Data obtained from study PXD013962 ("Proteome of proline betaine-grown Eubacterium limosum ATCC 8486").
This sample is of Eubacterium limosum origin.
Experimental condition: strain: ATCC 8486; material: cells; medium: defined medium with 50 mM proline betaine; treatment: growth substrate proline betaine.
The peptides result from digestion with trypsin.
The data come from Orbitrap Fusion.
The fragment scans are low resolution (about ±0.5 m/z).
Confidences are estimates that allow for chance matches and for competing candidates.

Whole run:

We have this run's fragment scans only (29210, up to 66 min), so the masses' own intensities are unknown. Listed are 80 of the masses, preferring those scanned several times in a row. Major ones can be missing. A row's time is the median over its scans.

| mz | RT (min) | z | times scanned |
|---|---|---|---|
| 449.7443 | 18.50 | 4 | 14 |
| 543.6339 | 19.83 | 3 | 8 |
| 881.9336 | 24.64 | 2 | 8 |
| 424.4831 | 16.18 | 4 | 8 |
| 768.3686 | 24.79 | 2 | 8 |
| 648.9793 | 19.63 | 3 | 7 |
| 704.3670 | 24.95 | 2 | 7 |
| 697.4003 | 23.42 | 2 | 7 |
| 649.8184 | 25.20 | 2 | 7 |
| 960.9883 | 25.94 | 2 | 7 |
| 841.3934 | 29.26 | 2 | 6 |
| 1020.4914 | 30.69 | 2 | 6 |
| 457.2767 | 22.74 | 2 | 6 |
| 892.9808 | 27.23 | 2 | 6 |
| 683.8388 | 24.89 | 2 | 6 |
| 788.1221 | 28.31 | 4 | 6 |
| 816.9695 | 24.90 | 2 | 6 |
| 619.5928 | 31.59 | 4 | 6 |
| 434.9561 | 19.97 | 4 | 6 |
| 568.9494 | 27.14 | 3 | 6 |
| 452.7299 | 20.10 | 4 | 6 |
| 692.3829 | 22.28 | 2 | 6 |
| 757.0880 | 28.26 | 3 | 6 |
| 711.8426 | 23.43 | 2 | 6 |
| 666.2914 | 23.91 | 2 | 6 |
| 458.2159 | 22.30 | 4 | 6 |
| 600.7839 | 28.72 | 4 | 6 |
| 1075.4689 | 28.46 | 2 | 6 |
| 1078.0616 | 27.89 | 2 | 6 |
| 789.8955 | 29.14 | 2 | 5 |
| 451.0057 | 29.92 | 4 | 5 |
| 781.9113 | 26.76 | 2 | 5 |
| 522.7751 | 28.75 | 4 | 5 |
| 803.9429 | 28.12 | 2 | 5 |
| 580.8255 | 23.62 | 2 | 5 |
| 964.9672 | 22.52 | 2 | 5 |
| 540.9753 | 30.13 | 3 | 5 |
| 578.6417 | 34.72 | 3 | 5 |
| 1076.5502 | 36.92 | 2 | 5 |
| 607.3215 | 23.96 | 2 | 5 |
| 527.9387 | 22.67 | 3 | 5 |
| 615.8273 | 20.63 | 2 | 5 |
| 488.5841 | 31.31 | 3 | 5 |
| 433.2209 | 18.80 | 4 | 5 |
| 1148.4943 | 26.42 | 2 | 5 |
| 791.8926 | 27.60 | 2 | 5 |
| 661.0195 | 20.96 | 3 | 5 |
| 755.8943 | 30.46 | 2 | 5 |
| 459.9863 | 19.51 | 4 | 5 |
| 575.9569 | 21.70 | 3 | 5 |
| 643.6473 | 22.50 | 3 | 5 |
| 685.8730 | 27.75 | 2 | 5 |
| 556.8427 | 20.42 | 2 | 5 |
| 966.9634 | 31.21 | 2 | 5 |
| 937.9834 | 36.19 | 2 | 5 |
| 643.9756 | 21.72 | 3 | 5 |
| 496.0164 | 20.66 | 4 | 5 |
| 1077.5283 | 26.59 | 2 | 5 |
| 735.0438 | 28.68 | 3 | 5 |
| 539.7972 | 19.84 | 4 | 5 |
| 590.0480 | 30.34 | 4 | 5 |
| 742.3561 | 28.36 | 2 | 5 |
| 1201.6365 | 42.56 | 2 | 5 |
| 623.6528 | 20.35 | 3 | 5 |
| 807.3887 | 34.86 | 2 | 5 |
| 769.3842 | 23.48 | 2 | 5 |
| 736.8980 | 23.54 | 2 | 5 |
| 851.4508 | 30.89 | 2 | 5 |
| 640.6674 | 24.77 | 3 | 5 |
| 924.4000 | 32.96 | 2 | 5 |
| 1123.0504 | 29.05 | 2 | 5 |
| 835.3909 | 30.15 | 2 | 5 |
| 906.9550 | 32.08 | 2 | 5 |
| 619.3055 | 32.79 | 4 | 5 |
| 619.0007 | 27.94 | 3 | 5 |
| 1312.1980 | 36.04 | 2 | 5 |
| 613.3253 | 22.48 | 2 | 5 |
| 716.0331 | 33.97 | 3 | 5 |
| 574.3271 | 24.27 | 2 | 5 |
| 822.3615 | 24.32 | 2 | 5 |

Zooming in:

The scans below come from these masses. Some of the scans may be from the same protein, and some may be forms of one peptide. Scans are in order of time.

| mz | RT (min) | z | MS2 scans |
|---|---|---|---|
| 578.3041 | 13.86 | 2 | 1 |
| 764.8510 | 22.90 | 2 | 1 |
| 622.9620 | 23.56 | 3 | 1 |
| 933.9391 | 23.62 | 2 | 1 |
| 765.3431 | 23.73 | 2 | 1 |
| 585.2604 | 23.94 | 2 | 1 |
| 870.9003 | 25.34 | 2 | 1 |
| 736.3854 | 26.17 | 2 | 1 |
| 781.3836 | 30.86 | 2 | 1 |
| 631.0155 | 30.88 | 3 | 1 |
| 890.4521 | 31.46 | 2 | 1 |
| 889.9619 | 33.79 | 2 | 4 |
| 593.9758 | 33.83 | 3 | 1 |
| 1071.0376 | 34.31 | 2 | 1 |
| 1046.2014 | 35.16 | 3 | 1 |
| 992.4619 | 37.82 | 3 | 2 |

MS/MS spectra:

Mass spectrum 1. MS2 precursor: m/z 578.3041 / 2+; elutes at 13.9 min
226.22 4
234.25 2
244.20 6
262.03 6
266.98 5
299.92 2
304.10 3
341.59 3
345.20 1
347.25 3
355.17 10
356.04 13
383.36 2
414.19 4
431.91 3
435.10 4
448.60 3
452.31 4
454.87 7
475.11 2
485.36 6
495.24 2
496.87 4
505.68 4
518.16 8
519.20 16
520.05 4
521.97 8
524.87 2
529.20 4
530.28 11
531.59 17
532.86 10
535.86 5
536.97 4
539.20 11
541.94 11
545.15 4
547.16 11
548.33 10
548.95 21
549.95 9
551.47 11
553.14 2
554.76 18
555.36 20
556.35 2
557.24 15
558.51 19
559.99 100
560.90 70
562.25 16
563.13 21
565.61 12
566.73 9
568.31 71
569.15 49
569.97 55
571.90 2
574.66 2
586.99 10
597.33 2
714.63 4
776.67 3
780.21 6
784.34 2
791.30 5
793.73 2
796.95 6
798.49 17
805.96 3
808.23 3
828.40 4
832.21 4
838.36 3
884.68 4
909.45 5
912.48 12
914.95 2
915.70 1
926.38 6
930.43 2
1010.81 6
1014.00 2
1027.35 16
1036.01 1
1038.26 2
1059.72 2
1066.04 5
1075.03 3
Annotation: y2 +PK at 244.20, y8 at 798.49, y9 +Q at 926.38, y10 +T at 1027.35, b9 at 912.48, y3-H2O at 355.17, y3-NH3 at 356.04, y9-NH3 at 909.45
Candidate: KTQPDAAAEPK (prob. 0.95)
From: Flotillin family protein (B2M23_17155, A0AAC9QX03)

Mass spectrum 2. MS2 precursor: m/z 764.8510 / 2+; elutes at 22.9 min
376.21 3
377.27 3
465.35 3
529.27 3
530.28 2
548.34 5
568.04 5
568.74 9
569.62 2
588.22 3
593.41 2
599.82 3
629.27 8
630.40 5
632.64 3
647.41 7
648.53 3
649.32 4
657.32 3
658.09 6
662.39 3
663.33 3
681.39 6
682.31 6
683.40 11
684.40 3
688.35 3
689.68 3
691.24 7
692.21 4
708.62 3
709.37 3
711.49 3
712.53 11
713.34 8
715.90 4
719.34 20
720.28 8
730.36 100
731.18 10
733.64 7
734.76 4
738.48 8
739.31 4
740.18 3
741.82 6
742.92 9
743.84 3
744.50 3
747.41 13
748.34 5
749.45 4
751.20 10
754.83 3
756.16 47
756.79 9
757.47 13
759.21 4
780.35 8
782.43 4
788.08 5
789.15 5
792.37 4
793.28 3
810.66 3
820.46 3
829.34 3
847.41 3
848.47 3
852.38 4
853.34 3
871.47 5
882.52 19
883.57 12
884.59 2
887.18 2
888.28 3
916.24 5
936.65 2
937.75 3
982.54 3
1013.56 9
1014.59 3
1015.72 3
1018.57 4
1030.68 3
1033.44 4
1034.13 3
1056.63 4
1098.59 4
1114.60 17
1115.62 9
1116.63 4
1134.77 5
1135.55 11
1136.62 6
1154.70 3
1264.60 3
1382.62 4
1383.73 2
Annotation: y3 +ETK at 377.27, y5 +GN at 548.34, y6 +N at 662.39, y7 +G at 719.34, y8 +Y at 882.52, y9 +M at 1013.56, y10 +T at 1114.60, b6 at 647.41, b13 at 1382.62, b6-H2O at 629.27, b7-H2O at 792.37, b11-NH3 at 1135.55, b12-NH3 at 1264.60, precursor-H2O²⁺ at 756.16, b6 M+1 at 648.53, y7 M+1 at 720.28, y8 M+1 at 883.57, y9 M+1 at 1014.59, y10 M+1 at 1115.62, b11-NH3 M+1 at 1136.62, b13 M+1 at 1383.73
Candidate: VDSITMYGNGNETK (prob. 0.99)
From: Flotillin family protein (B2M23_17155, A0AAC9QX03)

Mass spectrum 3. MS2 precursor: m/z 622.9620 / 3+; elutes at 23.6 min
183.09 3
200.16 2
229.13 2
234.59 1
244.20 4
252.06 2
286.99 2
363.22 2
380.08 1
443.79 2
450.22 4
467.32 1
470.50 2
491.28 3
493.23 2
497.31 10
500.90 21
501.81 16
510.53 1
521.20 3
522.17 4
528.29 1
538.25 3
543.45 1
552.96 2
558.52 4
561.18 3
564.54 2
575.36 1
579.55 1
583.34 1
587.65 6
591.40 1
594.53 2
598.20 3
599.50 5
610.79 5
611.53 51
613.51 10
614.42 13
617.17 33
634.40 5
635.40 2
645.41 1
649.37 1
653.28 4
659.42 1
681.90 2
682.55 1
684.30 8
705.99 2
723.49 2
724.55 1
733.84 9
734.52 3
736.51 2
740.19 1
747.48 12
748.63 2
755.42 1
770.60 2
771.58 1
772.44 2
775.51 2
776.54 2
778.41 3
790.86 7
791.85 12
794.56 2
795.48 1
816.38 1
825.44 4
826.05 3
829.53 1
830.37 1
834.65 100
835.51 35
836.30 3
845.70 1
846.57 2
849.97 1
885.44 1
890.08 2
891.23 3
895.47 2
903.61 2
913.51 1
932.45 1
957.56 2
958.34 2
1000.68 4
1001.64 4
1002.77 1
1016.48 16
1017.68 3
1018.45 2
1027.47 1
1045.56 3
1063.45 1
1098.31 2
Annotation: y6 at 775.51, y12²⁺ at 733.84, y13²⁺ +D at 790.86, y14²⁺ +S at 834.65, b2 +AQ at 200.16, b3 +S at 286.99, b11²⁺ at 610.79, b2-NH3 at 183.09, precursor-H2O³⁺ at 617.17
Candidate: AQSDVAYDIEKEEQNK (prob. 0.98)
From: Flotillin family protein (B2M23_17155, A0AAC9QX03)

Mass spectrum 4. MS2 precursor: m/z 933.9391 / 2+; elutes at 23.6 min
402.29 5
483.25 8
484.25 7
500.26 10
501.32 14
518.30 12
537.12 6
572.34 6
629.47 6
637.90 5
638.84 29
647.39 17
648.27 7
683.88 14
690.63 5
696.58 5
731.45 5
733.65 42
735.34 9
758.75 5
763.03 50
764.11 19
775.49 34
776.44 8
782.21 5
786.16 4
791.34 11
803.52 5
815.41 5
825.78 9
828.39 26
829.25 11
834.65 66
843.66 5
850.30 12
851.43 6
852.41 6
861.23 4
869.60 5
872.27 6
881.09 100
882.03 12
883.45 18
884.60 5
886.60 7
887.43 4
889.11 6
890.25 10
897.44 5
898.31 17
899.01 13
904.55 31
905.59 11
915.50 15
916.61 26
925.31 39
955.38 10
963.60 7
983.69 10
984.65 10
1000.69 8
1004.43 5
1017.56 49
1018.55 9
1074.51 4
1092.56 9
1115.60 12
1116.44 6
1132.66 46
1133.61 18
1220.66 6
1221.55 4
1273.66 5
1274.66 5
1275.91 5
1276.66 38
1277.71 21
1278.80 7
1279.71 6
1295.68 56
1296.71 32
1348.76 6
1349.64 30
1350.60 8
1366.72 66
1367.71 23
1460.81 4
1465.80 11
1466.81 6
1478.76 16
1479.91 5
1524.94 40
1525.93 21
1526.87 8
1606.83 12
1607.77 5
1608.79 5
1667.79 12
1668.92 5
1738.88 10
Same neutral mass as scan 3, in a different charge state and at about the same time. Recurring here: scan 3's y6, y12²⁺ and y14²⁺.
Annotation: y4 at 518.30, y5 +E at 647.39, y6 +K at 775.49, y7 +E at 904.55, y8 +I at 1017.56, y9 +D at 1132.66, y10 +Y at 1295.68, y11 +A at 1366.72, y11²⁺ at 683.88, y12 +V at 1465.80, y12²⁺ at 733.65, y14 +SD at 1667.79, y14²⁺ at 834.65, b4 at 402.29, b5 +V at 501.32, b6 +A at 572.34, b7 +Y at 735.34, b8 +D at 850.30, b9 +I at 963.60, b10 +E at 1092.56, b11 +K at 1220.66, b12 +E at 1349.64, b13 +E at 1478.76, b14 +Q at 1606.83, y4-H2O at 500.26, y9-NH3 at 1115.60, y11-H2O at 1348.76, b5-H2O at 483.25, b10-H2O at 1074.51, b13-H2O at 1460.81, precursor-H2O²⁺ at 925.31, y5 M+1 at 648.27, y6 M+1 at 776.44, b8 M+1 at 851.43, y7 M+1 at 905.59, y8 M+1 at 1018.55, y9-NH3 M+1 at 1116.44, y9 M+1 at 1133.61, b11 M+1 at 1221.55, y10 M+1 at 1296.71, b12 M+1 at 1350.60, y11 M+1 at 1367.71, y12 M+1 at 1466.81, b13 M+1 at 1479.91, b14 M+1 at 1607.77, y14 M+1 at 1668.92
Candidate: AQSDVAYDIEKEEQNK (prob. 0.99)
From: Flotillin family protein (B2M23_17155, A0AAC9QX03)

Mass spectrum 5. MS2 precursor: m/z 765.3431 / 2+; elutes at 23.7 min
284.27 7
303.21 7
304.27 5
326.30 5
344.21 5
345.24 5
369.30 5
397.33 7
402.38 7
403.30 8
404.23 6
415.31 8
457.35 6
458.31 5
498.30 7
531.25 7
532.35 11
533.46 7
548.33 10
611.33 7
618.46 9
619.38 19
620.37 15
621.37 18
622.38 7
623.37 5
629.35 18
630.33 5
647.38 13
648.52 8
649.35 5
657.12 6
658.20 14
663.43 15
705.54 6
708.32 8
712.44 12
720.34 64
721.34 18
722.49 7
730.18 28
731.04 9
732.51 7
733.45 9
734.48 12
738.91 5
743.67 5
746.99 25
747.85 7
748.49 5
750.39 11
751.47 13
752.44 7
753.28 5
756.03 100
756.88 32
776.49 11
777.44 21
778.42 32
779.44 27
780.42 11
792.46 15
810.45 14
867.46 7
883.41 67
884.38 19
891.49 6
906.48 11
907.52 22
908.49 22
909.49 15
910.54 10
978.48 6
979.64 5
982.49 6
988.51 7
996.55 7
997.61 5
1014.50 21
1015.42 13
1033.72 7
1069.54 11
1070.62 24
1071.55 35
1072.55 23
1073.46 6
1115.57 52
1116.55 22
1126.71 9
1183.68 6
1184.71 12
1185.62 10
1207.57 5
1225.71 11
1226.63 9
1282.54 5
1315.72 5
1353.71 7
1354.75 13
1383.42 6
Annotation: y5 at 548.33, y6 +N[Deamidated] at 663.43, y7 +G at 720.34, y8 +Y at 883.41, y9 +M at 1014.50, y10 +T at 1115.57, y12 +SI at 1315.72, b4 at 415.31, b6 +TM at 647.38, b7 +Y at 810.45, b8 +G at 867.46, b9 +N[Deamidated] at 982.49, b12 +GNE at 1282.54, y5-NH3 at 531.25, y9-H2O at 996.55, b3-H2O at 284.27, b4-H2O at 397.33, b5-H2O at 498.30, b6-H2O at 629.35, b7-H2O at 792.46, a6 at 619.38, precursor-H2O²⁺ at 756.03, y7 M+1 at 721.34, y8 M+1 at 884.38, y9-H2O M+1 at 997.61, y9 M+1 at 1015.42, y10 M+1 at 1116.55
Candidate: VDSITMYGN[Deamidated]GNETK (prob. 0.98)
From: Flotillin family protein (B2M23_17155, A0AAC9QX03)

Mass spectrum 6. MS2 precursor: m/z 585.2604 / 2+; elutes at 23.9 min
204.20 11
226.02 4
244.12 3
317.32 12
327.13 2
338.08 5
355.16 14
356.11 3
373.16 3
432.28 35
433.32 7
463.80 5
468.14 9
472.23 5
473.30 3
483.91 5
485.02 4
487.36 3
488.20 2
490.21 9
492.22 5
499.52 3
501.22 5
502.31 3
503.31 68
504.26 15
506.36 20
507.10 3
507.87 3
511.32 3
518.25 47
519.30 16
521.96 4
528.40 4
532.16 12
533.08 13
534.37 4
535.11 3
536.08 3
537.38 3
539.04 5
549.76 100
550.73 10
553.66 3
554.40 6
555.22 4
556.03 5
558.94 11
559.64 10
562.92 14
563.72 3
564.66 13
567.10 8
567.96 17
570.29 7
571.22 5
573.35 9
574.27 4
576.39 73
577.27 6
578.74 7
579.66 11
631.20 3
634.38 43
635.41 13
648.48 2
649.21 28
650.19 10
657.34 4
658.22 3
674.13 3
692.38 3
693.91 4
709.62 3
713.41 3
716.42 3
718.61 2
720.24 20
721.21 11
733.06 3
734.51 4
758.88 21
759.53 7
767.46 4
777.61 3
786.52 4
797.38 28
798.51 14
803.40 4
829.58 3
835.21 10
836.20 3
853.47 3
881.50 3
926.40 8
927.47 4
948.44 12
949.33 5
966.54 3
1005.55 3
Annotation: y2 +GK at 204.20, y3 +I at 317.32, y4 +D at 432.28, y5 +A at 503.31, y6 +M at 634.38, y7 +Y at 797.38, y8 +E at 926.40, b2 +EN at 244.12, b3 +E at 373.16, b7 at 853.47, b8 +I at 966.54, b2-H2O at 226.02, b3-H2O at 355.16, b4-H2O at 518.25, b5-H2O at 649.21, b6-H2O at 720.24, b8-H2O at 948.44, precursor-H2O²⁺ at 576.39, y4 M+1 at 433.32, y5 M+1 at 504.26, b4-H2O M+1 at 519.30, y6 M+1 at 635.41, b6-H2O M+1 at 721.21, y7 M+1 at 798.51, y8 M+1 at 927.47
Candidate: ENEYMADIGK (prob. 0.99)
From: Flotillin family protein (B2M23_17155, A0AAC9QX03)

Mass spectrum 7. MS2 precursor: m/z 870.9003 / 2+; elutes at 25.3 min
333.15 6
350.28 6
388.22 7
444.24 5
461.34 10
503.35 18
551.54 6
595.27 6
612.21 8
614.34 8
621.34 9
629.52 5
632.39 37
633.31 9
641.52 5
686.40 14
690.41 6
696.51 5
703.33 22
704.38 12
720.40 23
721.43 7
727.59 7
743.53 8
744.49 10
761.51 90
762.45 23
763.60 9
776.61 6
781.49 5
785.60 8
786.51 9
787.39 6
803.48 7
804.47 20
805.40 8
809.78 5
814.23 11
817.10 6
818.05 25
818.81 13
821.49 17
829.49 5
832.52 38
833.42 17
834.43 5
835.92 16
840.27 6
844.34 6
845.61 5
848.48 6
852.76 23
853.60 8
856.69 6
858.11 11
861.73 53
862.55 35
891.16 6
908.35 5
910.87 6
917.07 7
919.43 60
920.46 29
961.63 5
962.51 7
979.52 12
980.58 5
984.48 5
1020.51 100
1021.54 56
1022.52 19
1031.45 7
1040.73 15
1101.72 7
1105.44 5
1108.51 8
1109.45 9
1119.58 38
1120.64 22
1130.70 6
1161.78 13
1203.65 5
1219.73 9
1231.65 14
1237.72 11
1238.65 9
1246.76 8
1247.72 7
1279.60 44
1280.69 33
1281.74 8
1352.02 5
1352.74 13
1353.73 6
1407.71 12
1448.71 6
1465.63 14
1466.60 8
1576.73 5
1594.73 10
Annotation: y3 +LQK at 388.22, y4 +D at 503.35, y5 +E at 632.39, y7 +AE at 832.52, y8 +S at 919.43, y9 +T at 1020.51, y10 +V at 1119.58, y11 +C[Carbamidomethyl] at 1279.60, y12 +Q at 1407.71, b3 +FAN at 333.15, b4 +Q at 461.34, b5 +C[Carbamidomethyl] at 621.34, b6 +V at 720.40, b7 +T at 821.49, b8 +S at 908.35, b9 +A at 979.52, b10 +E at 1108.51, b11 +E at 1237.72, b12 +D at 1352.74, b13 +L at 1465.63, y5-H2O at 614.34, y6-NH3 at 744.49, b4-NH3 at 444.24, b6-NH3 at 703.33, b7-H2O at 803.48, b7-NH3 at 804.47, b9-H2O at 961.63, b9-NH3 at 962.51, b13-NH3 at 1448.71, b14-NH3 at 1576.73, y6 or y13²⁺ at 761.51, precursor-H2O²⁺ at 861.73, y5 M+1 at 633.31, b6-NH3 M+1 at 704.38, b6 M+1 at 721.43, b7-NH3 M+1 at 805.40, y7 M+1 at 833.42, y8 M+1 at 920.46, b9 M+1 at 980.58, y9 M+1 at 1021.54, y10 M+1 at 1120.64, b11 M+1 at 1238.65, y11 M+1 at 1280.69, b12 M+1 at 1353.73, b13 M+1 at 1466.60
Candidate: FANQC[Carbamidomethyl]VTSAEEDLQK selected as M+1 (prob. 0.99)
From: Flotillin family protein (B2M23_17155, A0AAC9QX03)

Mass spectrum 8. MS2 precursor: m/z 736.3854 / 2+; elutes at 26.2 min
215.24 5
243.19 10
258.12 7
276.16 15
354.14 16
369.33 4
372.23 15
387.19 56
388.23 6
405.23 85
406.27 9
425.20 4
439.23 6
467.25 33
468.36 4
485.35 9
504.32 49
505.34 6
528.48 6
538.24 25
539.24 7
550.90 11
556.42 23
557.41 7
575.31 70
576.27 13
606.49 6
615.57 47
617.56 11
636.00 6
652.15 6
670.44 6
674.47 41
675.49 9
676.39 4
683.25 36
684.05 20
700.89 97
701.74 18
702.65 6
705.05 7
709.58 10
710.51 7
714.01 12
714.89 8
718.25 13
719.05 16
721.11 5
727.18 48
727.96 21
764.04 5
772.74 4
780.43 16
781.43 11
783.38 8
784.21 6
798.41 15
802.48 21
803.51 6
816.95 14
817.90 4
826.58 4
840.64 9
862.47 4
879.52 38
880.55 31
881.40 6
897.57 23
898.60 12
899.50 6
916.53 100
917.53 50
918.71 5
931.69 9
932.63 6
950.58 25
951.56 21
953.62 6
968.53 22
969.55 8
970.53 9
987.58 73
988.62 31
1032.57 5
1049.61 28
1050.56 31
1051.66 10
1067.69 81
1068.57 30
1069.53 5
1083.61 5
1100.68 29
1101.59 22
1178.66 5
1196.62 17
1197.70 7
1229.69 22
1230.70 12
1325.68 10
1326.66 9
Annotation: y2 +EK at 276.16, y3 +E at 405.23, y4 +V at 504.32, y5 +A at 575.31, y6 +V at 674.47, y7 +Q at 802.48, y8 +N at 916.53, y9 +A at 987.58, y10 +L at 1100.68, y10²⁺ at 550.90, y11 +E at 1229.69, y11²⁺ at 615.57, b2 +EI at 243.19, b3 +E at 372.23, b4 +L at 485.35, b5 +A at 556.42, b6 +N at 670.44, b7 +Q at 798.41, b8 +V at 897.57, b9 +A at 968.53, b10 +V at 1067.69, b11 +E at 1196.62, b12 +E at 1325.68, y2-H2O at 258.12, y9-NH3 at 970.53, y10-NH3 at 1083.61, b3-H2O at 354.14, b4-H2O at 467.25, b7-H2O at 780.43, b8-H2O at 879.52, b9-H2O at 950.58, b10-H2O at 1049.61, b11-H2O at 1178.66, a2 at 215.24, a5 at 528.48, precursor-H2O²⁺ at 727.18, y3 M+1 at 406.27, b4-H2O M+1 at 468.36, y4 M+1 at 505.34, y5 M+1 at 576.27, y6 M+1 at 675.49, y7 M+1 at 803.51, b8 M+1 at 898.60, y8 M+1 at 917.53, y9 M+1 at 988.62, b10 M+1 at 1068.57, y10 M+1 at 1101.59, b11 M+1 at 1197.70, y11 M+1 at 1230.70, b12 M+1 at 1326.66
Candidate: EIELANQVAVEEK (prob. 0.99)
From: Flotillin family protein (B2M23_17155, A0AAC9QX03)

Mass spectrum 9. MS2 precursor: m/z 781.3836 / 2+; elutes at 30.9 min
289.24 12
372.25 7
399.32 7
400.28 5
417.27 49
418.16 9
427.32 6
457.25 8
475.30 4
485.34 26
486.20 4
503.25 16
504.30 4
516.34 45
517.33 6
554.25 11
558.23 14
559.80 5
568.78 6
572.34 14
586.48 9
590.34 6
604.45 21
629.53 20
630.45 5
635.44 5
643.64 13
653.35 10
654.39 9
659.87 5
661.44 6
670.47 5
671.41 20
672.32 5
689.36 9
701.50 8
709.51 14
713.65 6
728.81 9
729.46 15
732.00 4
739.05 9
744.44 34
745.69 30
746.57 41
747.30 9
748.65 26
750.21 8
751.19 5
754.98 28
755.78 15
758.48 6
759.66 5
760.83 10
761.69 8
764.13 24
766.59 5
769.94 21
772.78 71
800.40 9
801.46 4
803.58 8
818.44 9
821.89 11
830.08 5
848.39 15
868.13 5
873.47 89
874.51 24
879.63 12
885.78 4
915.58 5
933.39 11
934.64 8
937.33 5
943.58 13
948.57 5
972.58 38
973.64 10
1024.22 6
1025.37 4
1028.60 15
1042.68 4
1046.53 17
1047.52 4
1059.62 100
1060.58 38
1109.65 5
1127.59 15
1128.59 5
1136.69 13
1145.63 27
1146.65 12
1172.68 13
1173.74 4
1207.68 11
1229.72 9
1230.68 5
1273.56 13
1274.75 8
Annotation: y2 +NR at 289.24, y3 +Q at 417.27, y4 +V at 516.34, y5 +L at 629.53, y6 +D at 744.44, y7 +E at 873.47, y8 +V at 972.58, y9 +S at 1059.62, y10 +L at 1172.68, y11 +G at 1229.72, y13²⁺ +MG at 709.51, b6 at 503.25, b7 +S at 590.34, b8 +V at 689.36, b9 +E at 818.44, b10 +D at 933.39, b11 +L at 1046.53, b12 +V at 1145.63, b13 +Q at 1273.56, y3-H2O at 399.32, b5-H2O at 372.25, b6-H2O at 485.34, b7-H2O at 572.34, b8-H2O at 671.41, b9-H2O at 800.40, b10-H2O at 915.58, b11-H2O at 1028.60, b12-H2O at 1127.59, a6 at 475.30, precursor-H2O²⁺ at 772.78, y3 M+1 at 418.16, b6 M+1 at 504.30, y4 M+1 at 517.33, y5 M+1 at 630.45, b8-H2O M+1 at 672.32, b9-H2O M+1 at 801.46, y7 M+1 at 874.51, y8 M+1 at 973.64, b11 M+1 at 1047.52, y9 M+1 at 1060.58, b12-H2O M+1 at 1128.59, b12 M+1 at 1146.65, y10 M+1 at 1173.74, y11 M+1 at 1230.68, b13 M+1 at 1274.75
Candidate: SGMGGLSVEDLVQNR (prob. 0.99)
From: Flotillin family protein (B2M23_17155, A0AAC9QX03)

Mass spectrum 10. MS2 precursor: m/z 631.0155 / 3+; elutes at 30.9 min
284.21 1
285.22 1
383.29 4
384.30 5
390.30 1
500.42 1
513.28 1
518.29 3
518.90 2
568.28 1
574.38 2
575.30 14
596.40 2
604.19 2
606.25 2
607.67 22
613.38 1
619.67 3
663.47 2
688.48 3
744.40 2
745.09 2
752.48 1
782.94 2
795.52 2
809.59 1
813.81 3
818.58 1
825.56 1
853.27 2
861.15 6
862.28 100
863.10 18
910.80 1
Annotation: y15²⁺ at 813.81, y16²⁺ +P at 862.28, y16³⁺ at 575.30, y17³⁺ +P at 607.67
Candidate: APPSEALLISSPFSHPIK (prob. 0.90)
From: Flotillin family protein (B2M23_17155, A0AAC9QX03)

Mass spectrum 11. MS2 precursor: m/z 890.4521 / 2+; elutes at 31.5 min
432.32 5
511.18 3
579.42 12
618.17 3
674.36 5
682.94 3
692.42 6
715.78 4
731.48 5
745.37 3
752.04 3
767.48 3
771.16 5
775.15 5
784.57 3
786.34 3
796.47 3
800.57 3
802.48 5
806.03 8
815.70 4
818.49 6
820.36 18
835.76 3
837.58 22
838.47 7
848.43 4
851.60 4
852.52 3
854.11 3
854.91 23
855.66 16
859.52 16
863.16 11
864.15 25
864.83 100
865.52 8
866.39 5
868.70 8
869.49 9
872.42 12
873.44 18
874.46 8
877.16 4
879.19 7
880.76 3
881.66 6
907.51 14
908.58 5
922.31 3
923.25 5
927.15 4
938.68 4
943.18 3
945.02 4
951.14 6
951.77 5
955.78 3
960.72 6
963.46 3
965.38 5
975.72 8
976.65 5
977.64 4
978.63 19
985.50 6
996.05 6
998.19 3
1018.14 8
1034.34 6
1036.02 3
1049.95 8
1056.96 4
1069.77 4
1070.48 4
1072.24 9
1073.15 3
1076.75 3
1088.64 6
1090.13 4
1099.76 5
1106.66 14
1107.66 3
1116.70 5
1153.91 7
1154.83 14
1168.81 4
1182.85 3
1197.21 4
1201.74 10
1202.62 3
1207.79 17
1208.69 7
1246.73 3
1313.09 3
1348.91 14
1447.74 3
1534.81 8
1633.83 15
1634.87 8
Annotation: y4 at 432.32, y5 +F at 579.42, y6 +I at 692.42, y7 +Q at 820.36, y8 +S at 907.51, y9 +A at 978.63, y10 +A at 1049.95, y11 +G at 1106.66, y12 +T at 1207.79, b6 at 674.36, b7 +G at 731.48, b9 +AA at 873.44, b12 +SQI at 1201.74, b13 +F at 1348.91, b15 +N[Deamidated]A at 1534.81, b16 +V at 1633.83, b8-H2O at 784.57, b9-H2O at 855.66, b9 M+1 at 874.46, y8 M+1 at 908.58, y11 M+1 at 1107.66, b12 M+1 at 1202.62, y12 M+1 at 1208.69, b16 M+1 at 1634.87
Candidate: MVQDVTGAASQIFN[Deamidated]AVK (prob. 0.90)
From: Flotillin family protein (B2M23_17155, A0AAC9QX03)

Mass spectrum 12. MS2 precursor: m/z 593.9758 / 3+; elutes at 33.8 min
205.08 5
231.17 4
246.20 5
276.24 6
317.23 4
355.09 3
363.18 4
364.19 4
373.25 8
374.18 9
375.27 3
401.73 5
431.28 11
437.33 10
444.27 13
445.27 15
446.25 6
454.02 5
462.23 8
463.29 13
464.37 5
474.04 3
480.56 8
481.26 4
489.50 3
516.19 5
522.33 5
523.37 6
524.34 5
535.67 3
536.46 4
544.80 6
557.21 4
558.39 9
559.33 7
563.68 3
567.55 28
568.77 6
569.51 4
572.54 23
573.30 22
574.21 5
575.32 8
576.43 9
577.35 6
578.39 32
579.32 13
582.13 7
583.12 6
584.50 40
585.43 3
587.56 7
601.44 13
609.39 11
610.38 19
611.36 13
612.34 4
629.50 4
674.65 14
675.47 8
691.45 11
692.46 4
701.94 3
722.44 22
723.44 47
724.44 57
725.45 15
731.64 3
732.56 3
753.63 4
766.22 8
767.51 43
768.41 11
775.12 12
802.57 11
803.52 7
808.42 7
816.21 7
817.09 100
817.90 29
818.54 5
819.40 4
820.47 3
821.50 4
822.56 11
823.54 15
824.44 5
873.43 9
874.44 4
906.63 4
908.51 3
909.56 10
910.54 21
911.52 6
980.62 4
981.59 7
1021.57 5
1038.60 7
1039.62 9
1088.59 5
Annotation: y2 +VK at 246.20, y3 +A at 317.23, y4 +N at 431.28, y5 +F at 578.39, y6 +I at 691.45, y8 +SQ at 906.63, y15²⁺ at 775.12, b2 +MV at 231.17, b9 at 873.43, b9²⁺ at 437.33, b11 +SQ at 1088.59, b12²⁺ +I at 601.44, b15²⁺ +FNA at 767.51, b16²⁺ +V at 817.09, b8 or y7-NH3 at 802.57, y5 M+1 at 579.32, y6 M+1 at 692.46, b9 M+1 at 874.44
Candidate: MVQDVTGAASQIFNAVK selected as M+1 (prob. 0.99)
From: Flotillin family protein (B2M23_17155, A0AAC9QX03)

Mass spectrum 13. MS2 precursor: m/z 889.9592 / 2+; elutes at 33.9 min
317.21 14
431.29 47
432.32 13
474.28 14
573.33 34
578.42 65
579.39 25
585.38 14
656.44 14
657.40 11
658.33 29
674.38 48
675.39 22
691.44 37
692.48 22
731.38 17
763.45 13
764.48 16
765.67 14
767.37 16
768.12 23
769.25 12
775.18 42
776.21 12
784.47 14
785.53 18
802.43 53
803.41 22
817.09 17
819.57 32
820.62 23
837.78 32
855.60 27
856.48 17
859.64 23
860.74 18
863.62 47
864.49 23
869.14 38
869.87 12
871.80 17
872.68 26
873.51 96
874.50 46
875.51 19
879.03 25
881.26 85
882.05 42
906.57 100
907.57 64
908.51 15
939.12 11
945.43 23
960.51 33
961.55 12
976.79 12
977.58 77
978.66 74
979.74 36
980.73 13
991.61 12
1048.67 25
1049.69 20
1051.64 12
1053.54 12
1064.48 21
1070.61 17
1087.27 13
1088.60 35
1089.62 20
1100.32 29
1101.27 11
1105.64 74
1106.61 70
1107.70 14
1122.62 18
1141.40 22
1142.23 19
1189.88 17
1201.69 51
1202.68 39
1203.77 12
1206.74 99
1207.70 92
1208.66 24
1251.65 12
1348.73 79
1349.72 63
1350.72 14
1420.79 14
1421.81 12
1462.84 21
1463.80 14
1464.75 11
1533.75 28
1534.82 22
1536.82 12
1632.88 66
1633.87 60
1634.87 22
Against scan 11, the neutral mass is about 0.99 Da lighter. Shared peaks include that scan's b6, b7, b9, b12 and b13.
Annotation: y3 +AVK at 317.21, y4 +N at 431.29, y5 +F at 578.42, y6 +I at 691.44, y7 +Q at 819.57, y8 +S at 906.57, y9 +A at 977.58, y10 +A at 1048.67, y11 +G at 1105.64, y12 +T at 1206.74, y14 +DV at 1420.79, y15²⁺ +Q at 775.18, b4 at 474.28, b5 +V at 573.33, b6 +T at 674.38, b7 +G at 731.38, b8 +A at 802.43, b9 +A at 873.51, b10 +S at 960.51, b11 +Q at 1088.60, b12 +I at 1201.69, b13 +F at 1348.73, b14 +N at 1462.84, b15 +A at 1533.75, b16 +V at 1632.88, b6-H2O at 656.44, b8-H2O at 784.47, b11-H2O at 1070.61, precursor-H2O²⁺ at 881.26, y4 M+1 at 432.32, y5 M+1 at 579.39, b6 M+1 at 675.39, b8 M+1 at 803.41, b9 M+1 at 874.50, y8 M+1 at 907.57, b10 M+1 at 961.55, y10 M+1 at 1049.69, b11 M+1 at 1089.62, b12 M+1 at 1202.68, y12 M+1 at 1207.70, b13 M+1 at 1349.72, y14 M+1 at 1421.81, b14 M+1 at 1463.80, b15 M+1 at 1534.82, b16 M+1 at 1633.87
Candidate: MVQDVTGAASQIFNAVK (prob. 0.99)
From: Flotillin family protein (B2M23_17155, A0AAC9QX03)

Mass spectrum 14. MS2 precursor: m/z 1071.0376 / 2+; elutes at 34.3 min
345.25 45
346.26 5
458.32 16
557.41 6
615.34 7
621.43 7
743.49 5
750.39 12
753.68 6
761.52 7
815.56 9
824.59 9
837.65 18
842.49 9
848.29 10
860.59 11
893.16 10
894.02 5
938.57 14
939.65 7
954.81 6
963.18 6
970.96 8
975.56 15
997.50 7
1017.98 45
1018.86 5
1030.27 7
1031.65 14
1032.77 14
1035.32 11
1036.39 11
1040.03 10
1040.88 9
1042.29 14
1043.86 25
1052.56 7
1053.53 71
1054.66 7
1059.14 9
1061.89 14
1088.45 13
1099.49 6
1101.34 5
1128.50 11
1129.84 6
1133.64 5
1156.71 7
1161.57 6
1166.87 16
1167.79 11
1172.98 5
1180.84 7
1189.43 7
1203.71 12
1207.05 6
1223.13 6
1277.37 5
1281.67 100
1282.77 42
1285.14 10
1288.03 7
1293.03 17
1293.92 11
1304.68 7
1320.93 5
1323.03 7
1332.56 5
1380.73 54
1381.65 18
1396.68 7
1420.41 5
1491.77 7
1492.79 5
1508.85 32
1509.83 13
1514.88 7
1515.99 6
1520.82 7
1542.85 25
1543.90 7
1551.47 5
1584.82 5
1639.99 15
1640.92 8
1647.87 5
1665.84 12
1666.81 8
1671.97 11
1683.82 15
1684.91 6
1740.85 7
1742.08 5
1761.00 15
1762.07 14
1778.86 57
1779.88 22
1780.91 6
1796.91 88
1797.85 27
Annotation: y3 +PTK at 345.25, y4 +I at 458.32, y5 +Y at 621.43, y6 +E at 750.39, y7 +S at 837.65, y8 +T at 938.57, y9 +D at 1053.53, y11 +DI at 1281.67, y12 +V at 1380.73, y13 +Q at 1508.85, y14 +M at 1639.99, y15 +T at 1740.85, y17²⁺ +LS at 970.96, b7 at 761.52, b8 +V at 860.59, b9 +D at 975.56, b11 +ID at 1203.71, b12 +T at 1304.68, b14 +SE at 1520.82, b15 +Y at 1683.82, b16 +I at 1796.91, y13-NH3 at 1491.77, b6-H2O at 615.34, b7-H2O at 743.49, b8-H2O at 842.49, b15-H2O at 1665.84, b16-H2O at 1778.86, precursor-H2O²⁺ at 1061.89, y8 M+1 at 939.65, y9 M+1 at 1054.66, y11 M+1 at 1282.77, y12 M+1 at 1381.65, y13 M+1 at 1509.83, y14 M+1 at 1640.92, b15 M+1 at 1684.91, b16 M+1 at 1797.85
Candidate: LSLSTMQVDIDTSEYIPTK (prob. 0.99)
From: Flotillin family protein (B2M23_17155, A0AAC9QX03)

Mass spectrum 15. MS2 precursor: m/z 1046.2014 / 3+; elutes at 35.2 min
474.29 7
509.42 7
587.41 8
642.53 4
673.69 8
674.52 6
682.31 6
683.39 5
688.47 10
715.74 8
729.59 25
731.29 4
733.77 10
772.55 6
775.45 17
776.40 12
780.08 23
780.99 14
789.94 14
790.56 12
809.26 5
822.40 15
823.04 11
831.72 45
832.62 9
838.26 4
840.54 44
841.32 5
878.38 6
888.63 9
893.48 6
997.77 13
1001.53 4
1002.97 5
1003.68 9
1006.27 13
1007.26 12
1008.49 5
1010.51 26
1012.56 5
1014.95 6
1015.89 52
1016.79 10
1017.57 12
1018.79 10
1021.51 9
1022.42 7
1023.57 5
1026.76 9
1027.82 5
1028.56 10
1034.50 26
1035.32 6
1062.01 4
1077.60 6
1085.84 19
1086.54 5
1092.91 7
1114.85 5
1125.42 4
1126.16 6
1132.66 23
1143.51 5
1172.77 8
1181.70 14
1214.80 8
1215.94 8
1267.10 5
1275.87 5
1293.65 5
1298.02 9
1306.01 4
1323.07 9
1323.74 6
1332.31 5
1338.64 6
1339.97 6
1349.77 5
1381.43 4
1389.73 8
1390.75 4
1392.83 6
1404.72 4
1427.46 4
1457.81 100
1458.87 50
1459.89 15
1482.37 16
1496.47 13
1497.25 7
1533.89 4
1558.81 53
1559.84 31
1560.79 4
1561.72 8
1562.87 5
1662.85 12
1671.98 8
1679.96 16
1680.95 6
Annotation: y4 at 474.29, y5 +L at 587.41, y6 +T at 688.47, y7 +S at 775.45, y8 +I at 888.63, y9 +E at 1017.57, y10 +D at 1132.66, y13 +PDL at 1457.81, y13²⁺ at 729.59, y14 +T at 1558.81, y14²⁺ at 780.08, y15 +L at 1671.98, b14²⁺ at 733.77, b15²⁺ +L at 789.94, b16 +T at 1679.96, b16²⁺ at 840.54, b22²⁺ at 1181.70, b24²⁺ +ST at 1275.87, b25²⁺ +L at 1332.31, b26²⁺ +D at 1389.73, b9-NH3 at 893.48, b10-H2O at 1021.51, b16-NH3 at 1662.85, b16-H2O²⁺ at 831.72, y13 M+1 at 1458.87, y14 M+1 at 1559.84, b16 M+1 at 1680.95
Candidate: QTKPAPASEEPVETLTPDLDEISTLDALR (prob. 0.90)
From: Flotillin family protein (B2M23_17155, A0AAC9QX03)

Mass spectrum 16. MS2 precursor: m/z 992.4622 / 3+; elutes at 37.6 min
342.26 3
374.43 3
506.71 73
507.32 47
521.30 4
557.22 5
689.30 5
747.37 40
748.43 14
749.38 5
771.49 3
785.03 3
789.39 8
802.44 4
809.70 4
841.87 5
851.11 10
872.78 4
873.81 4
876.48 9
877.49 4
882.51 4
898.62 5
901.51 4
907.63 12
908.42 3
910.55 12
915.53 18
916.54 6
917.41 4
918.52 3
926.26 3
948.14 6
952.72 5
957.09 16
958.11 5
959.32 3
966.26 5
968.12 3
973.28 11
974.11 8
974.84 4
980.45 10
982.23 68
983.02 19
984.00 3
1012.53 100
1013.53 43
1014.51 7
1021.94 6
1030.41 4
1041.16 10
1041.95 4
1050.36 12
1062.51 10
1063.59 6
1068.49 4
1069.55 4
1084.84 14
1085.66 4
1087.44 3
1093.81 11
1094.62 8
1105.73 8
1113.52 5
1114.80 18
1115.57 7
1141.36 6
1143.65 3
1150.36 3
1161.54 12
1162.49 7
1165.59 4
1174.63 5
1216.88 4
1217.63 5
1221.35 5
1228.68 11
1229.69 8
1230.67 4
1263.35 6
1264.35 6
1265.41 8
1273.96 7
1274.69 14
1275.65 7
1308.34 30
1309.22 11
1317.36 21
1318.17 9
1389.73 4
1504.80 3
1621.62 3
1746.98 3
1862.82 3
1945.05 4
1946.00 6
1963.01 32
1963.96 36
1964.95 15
Annotation: y5 at 521.30, y7 +PE at 747.37, y9 +PA at 915.53, y10 +P at 1012.53, y10²⁺ at 506.71, y11 +T at 1113.52, y12 +D at 1228.68, y16²⁺ at 851.11, y17²⁺ +L at 907.63, y18²⁺ +V at 957.09, y20²⁺ +GE at 1050.36, y21²⁺ +S at 1093.81, y25²⁺ at 1317.36, b3 +DLI at 342.26, b7 at 789.39, b8 +S at 876.48, b10 +GE at 1062.51, b11 +V at 1161.54, b12 +L at 1274.69, b13 +D at 1389.73, b14 +D at 1504.80, b16 +LE at 1746.98, b18 +DT at 1963.01, b18²⁺ at 982.23, b21²⁺ +PPA at 1114.80, y20-H2O²⁺ at 1041.16, y25-H2O²⁺ at 1308.34, b7-H2O at 771.49, b11-H2O at 1143.65, b18-H2O²⁺ at 973.28, y7 M+1 at 748.43, b8 M+1 at 877.49, y9 M+1 at 916.54, y10 M+1 at 1013.53, b10 M+1 at 1063.59, b11 M+1 at 1162.49, y12 M+1 at 1229.69, b12 M+1 at 1275.65, b18 M+1 at 1963.96
Candidate: DLISSC[Carbamidomethyl]LSGEVLDDLEDTPPAPEASSEK selected as M+1 (prob. 0.99)
From: Flotillin family protein (B2M23_17155, A0AAC9QX03)

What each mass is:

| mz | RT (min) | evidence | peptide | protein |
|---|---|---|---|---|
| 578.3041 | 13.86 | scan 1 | KTQPDAAAEPK | Flotillin family protein (A0AAC9QX03) |
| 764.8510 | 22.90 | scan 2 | VDSITMYGNGNETK | Flotillin family protein (A0AAC9QX03) |
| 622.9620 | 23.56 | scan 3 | AQSDVAYDIEKEEQNK | Flotillin family protein (A0AAC9QX03) |
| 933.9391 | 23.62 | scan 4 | AQSDVAYDIEKEEQNK | Flotillin family protein (A0AAC9QX03) |
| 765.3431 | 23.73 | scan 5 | VDSITMYGN[Deamidated]GNETK | Flotillin family protein (A0AAC9QX03) |
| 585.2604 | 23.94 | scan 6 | ENEYMADIGK | Flotillin family protein (A0AAC9QX03) |
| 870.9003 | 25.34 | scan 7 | FANQC[Carbamidomethyl]VTSAEEDLQK selected as M+1 | Flotillin family protein (A0AAC9QX03) |
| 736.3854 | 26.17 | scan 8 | EIELANQVAVEEK | Flotillin family protein (A0AAC9QX03) |
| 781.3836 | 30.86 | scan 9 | SGMGGLSVEDLVQNR | Flotillin family protein (A0AAC9QX03) |
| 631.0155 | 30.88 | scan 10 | APPSEALLISSPFSHPIK | Flotillin family protein (A0AAC9QX03) |
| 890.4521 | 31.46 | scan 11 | MVQDVTGAASQIFN[Deamidated]AVK | Flotillin family protein (A0AAC9QX03) |
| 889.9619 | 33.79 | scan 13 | MVQDVTGAASQIFNAVK | Flotillin family protein (A0AAC9QX03) |
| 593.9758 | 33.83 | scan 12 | MVQDVTGAASQIFNAVK selected as M+1 | Flotillin family protein (A0AAC9QX03) |
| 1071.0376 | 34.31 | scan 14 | LSLSTMQVDIDTSEYIPTK | Flotillin family protein (A0AAC9QX03) |
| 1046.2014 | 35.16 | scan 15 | QTKPAPASEEPVETLTPDLDEISTLDALR | Flotillin family protein (A0AAC9QX03) |
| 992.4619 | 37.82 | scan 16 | DLISSC[Carbamidomethyl]LSGEVLDDLEDTPPAPEASSEK selected as M+1 | Flotillin family protein (A0AAC9QX03) |

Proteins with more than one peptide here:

- Scans 1, 2, 3, 4, 5, 6, 7, 8, 9, 10, 11, 12, 13, 14, 15 and 16: 12 peptides of Flotillin family protein (B2M23_17155, A0AAC9QX03). These scans cover residues 25-42, 75-93, 144-158, 161-175, 234-246, 266-281, 310-319, 394-424 and 433-500 of its 516 residues.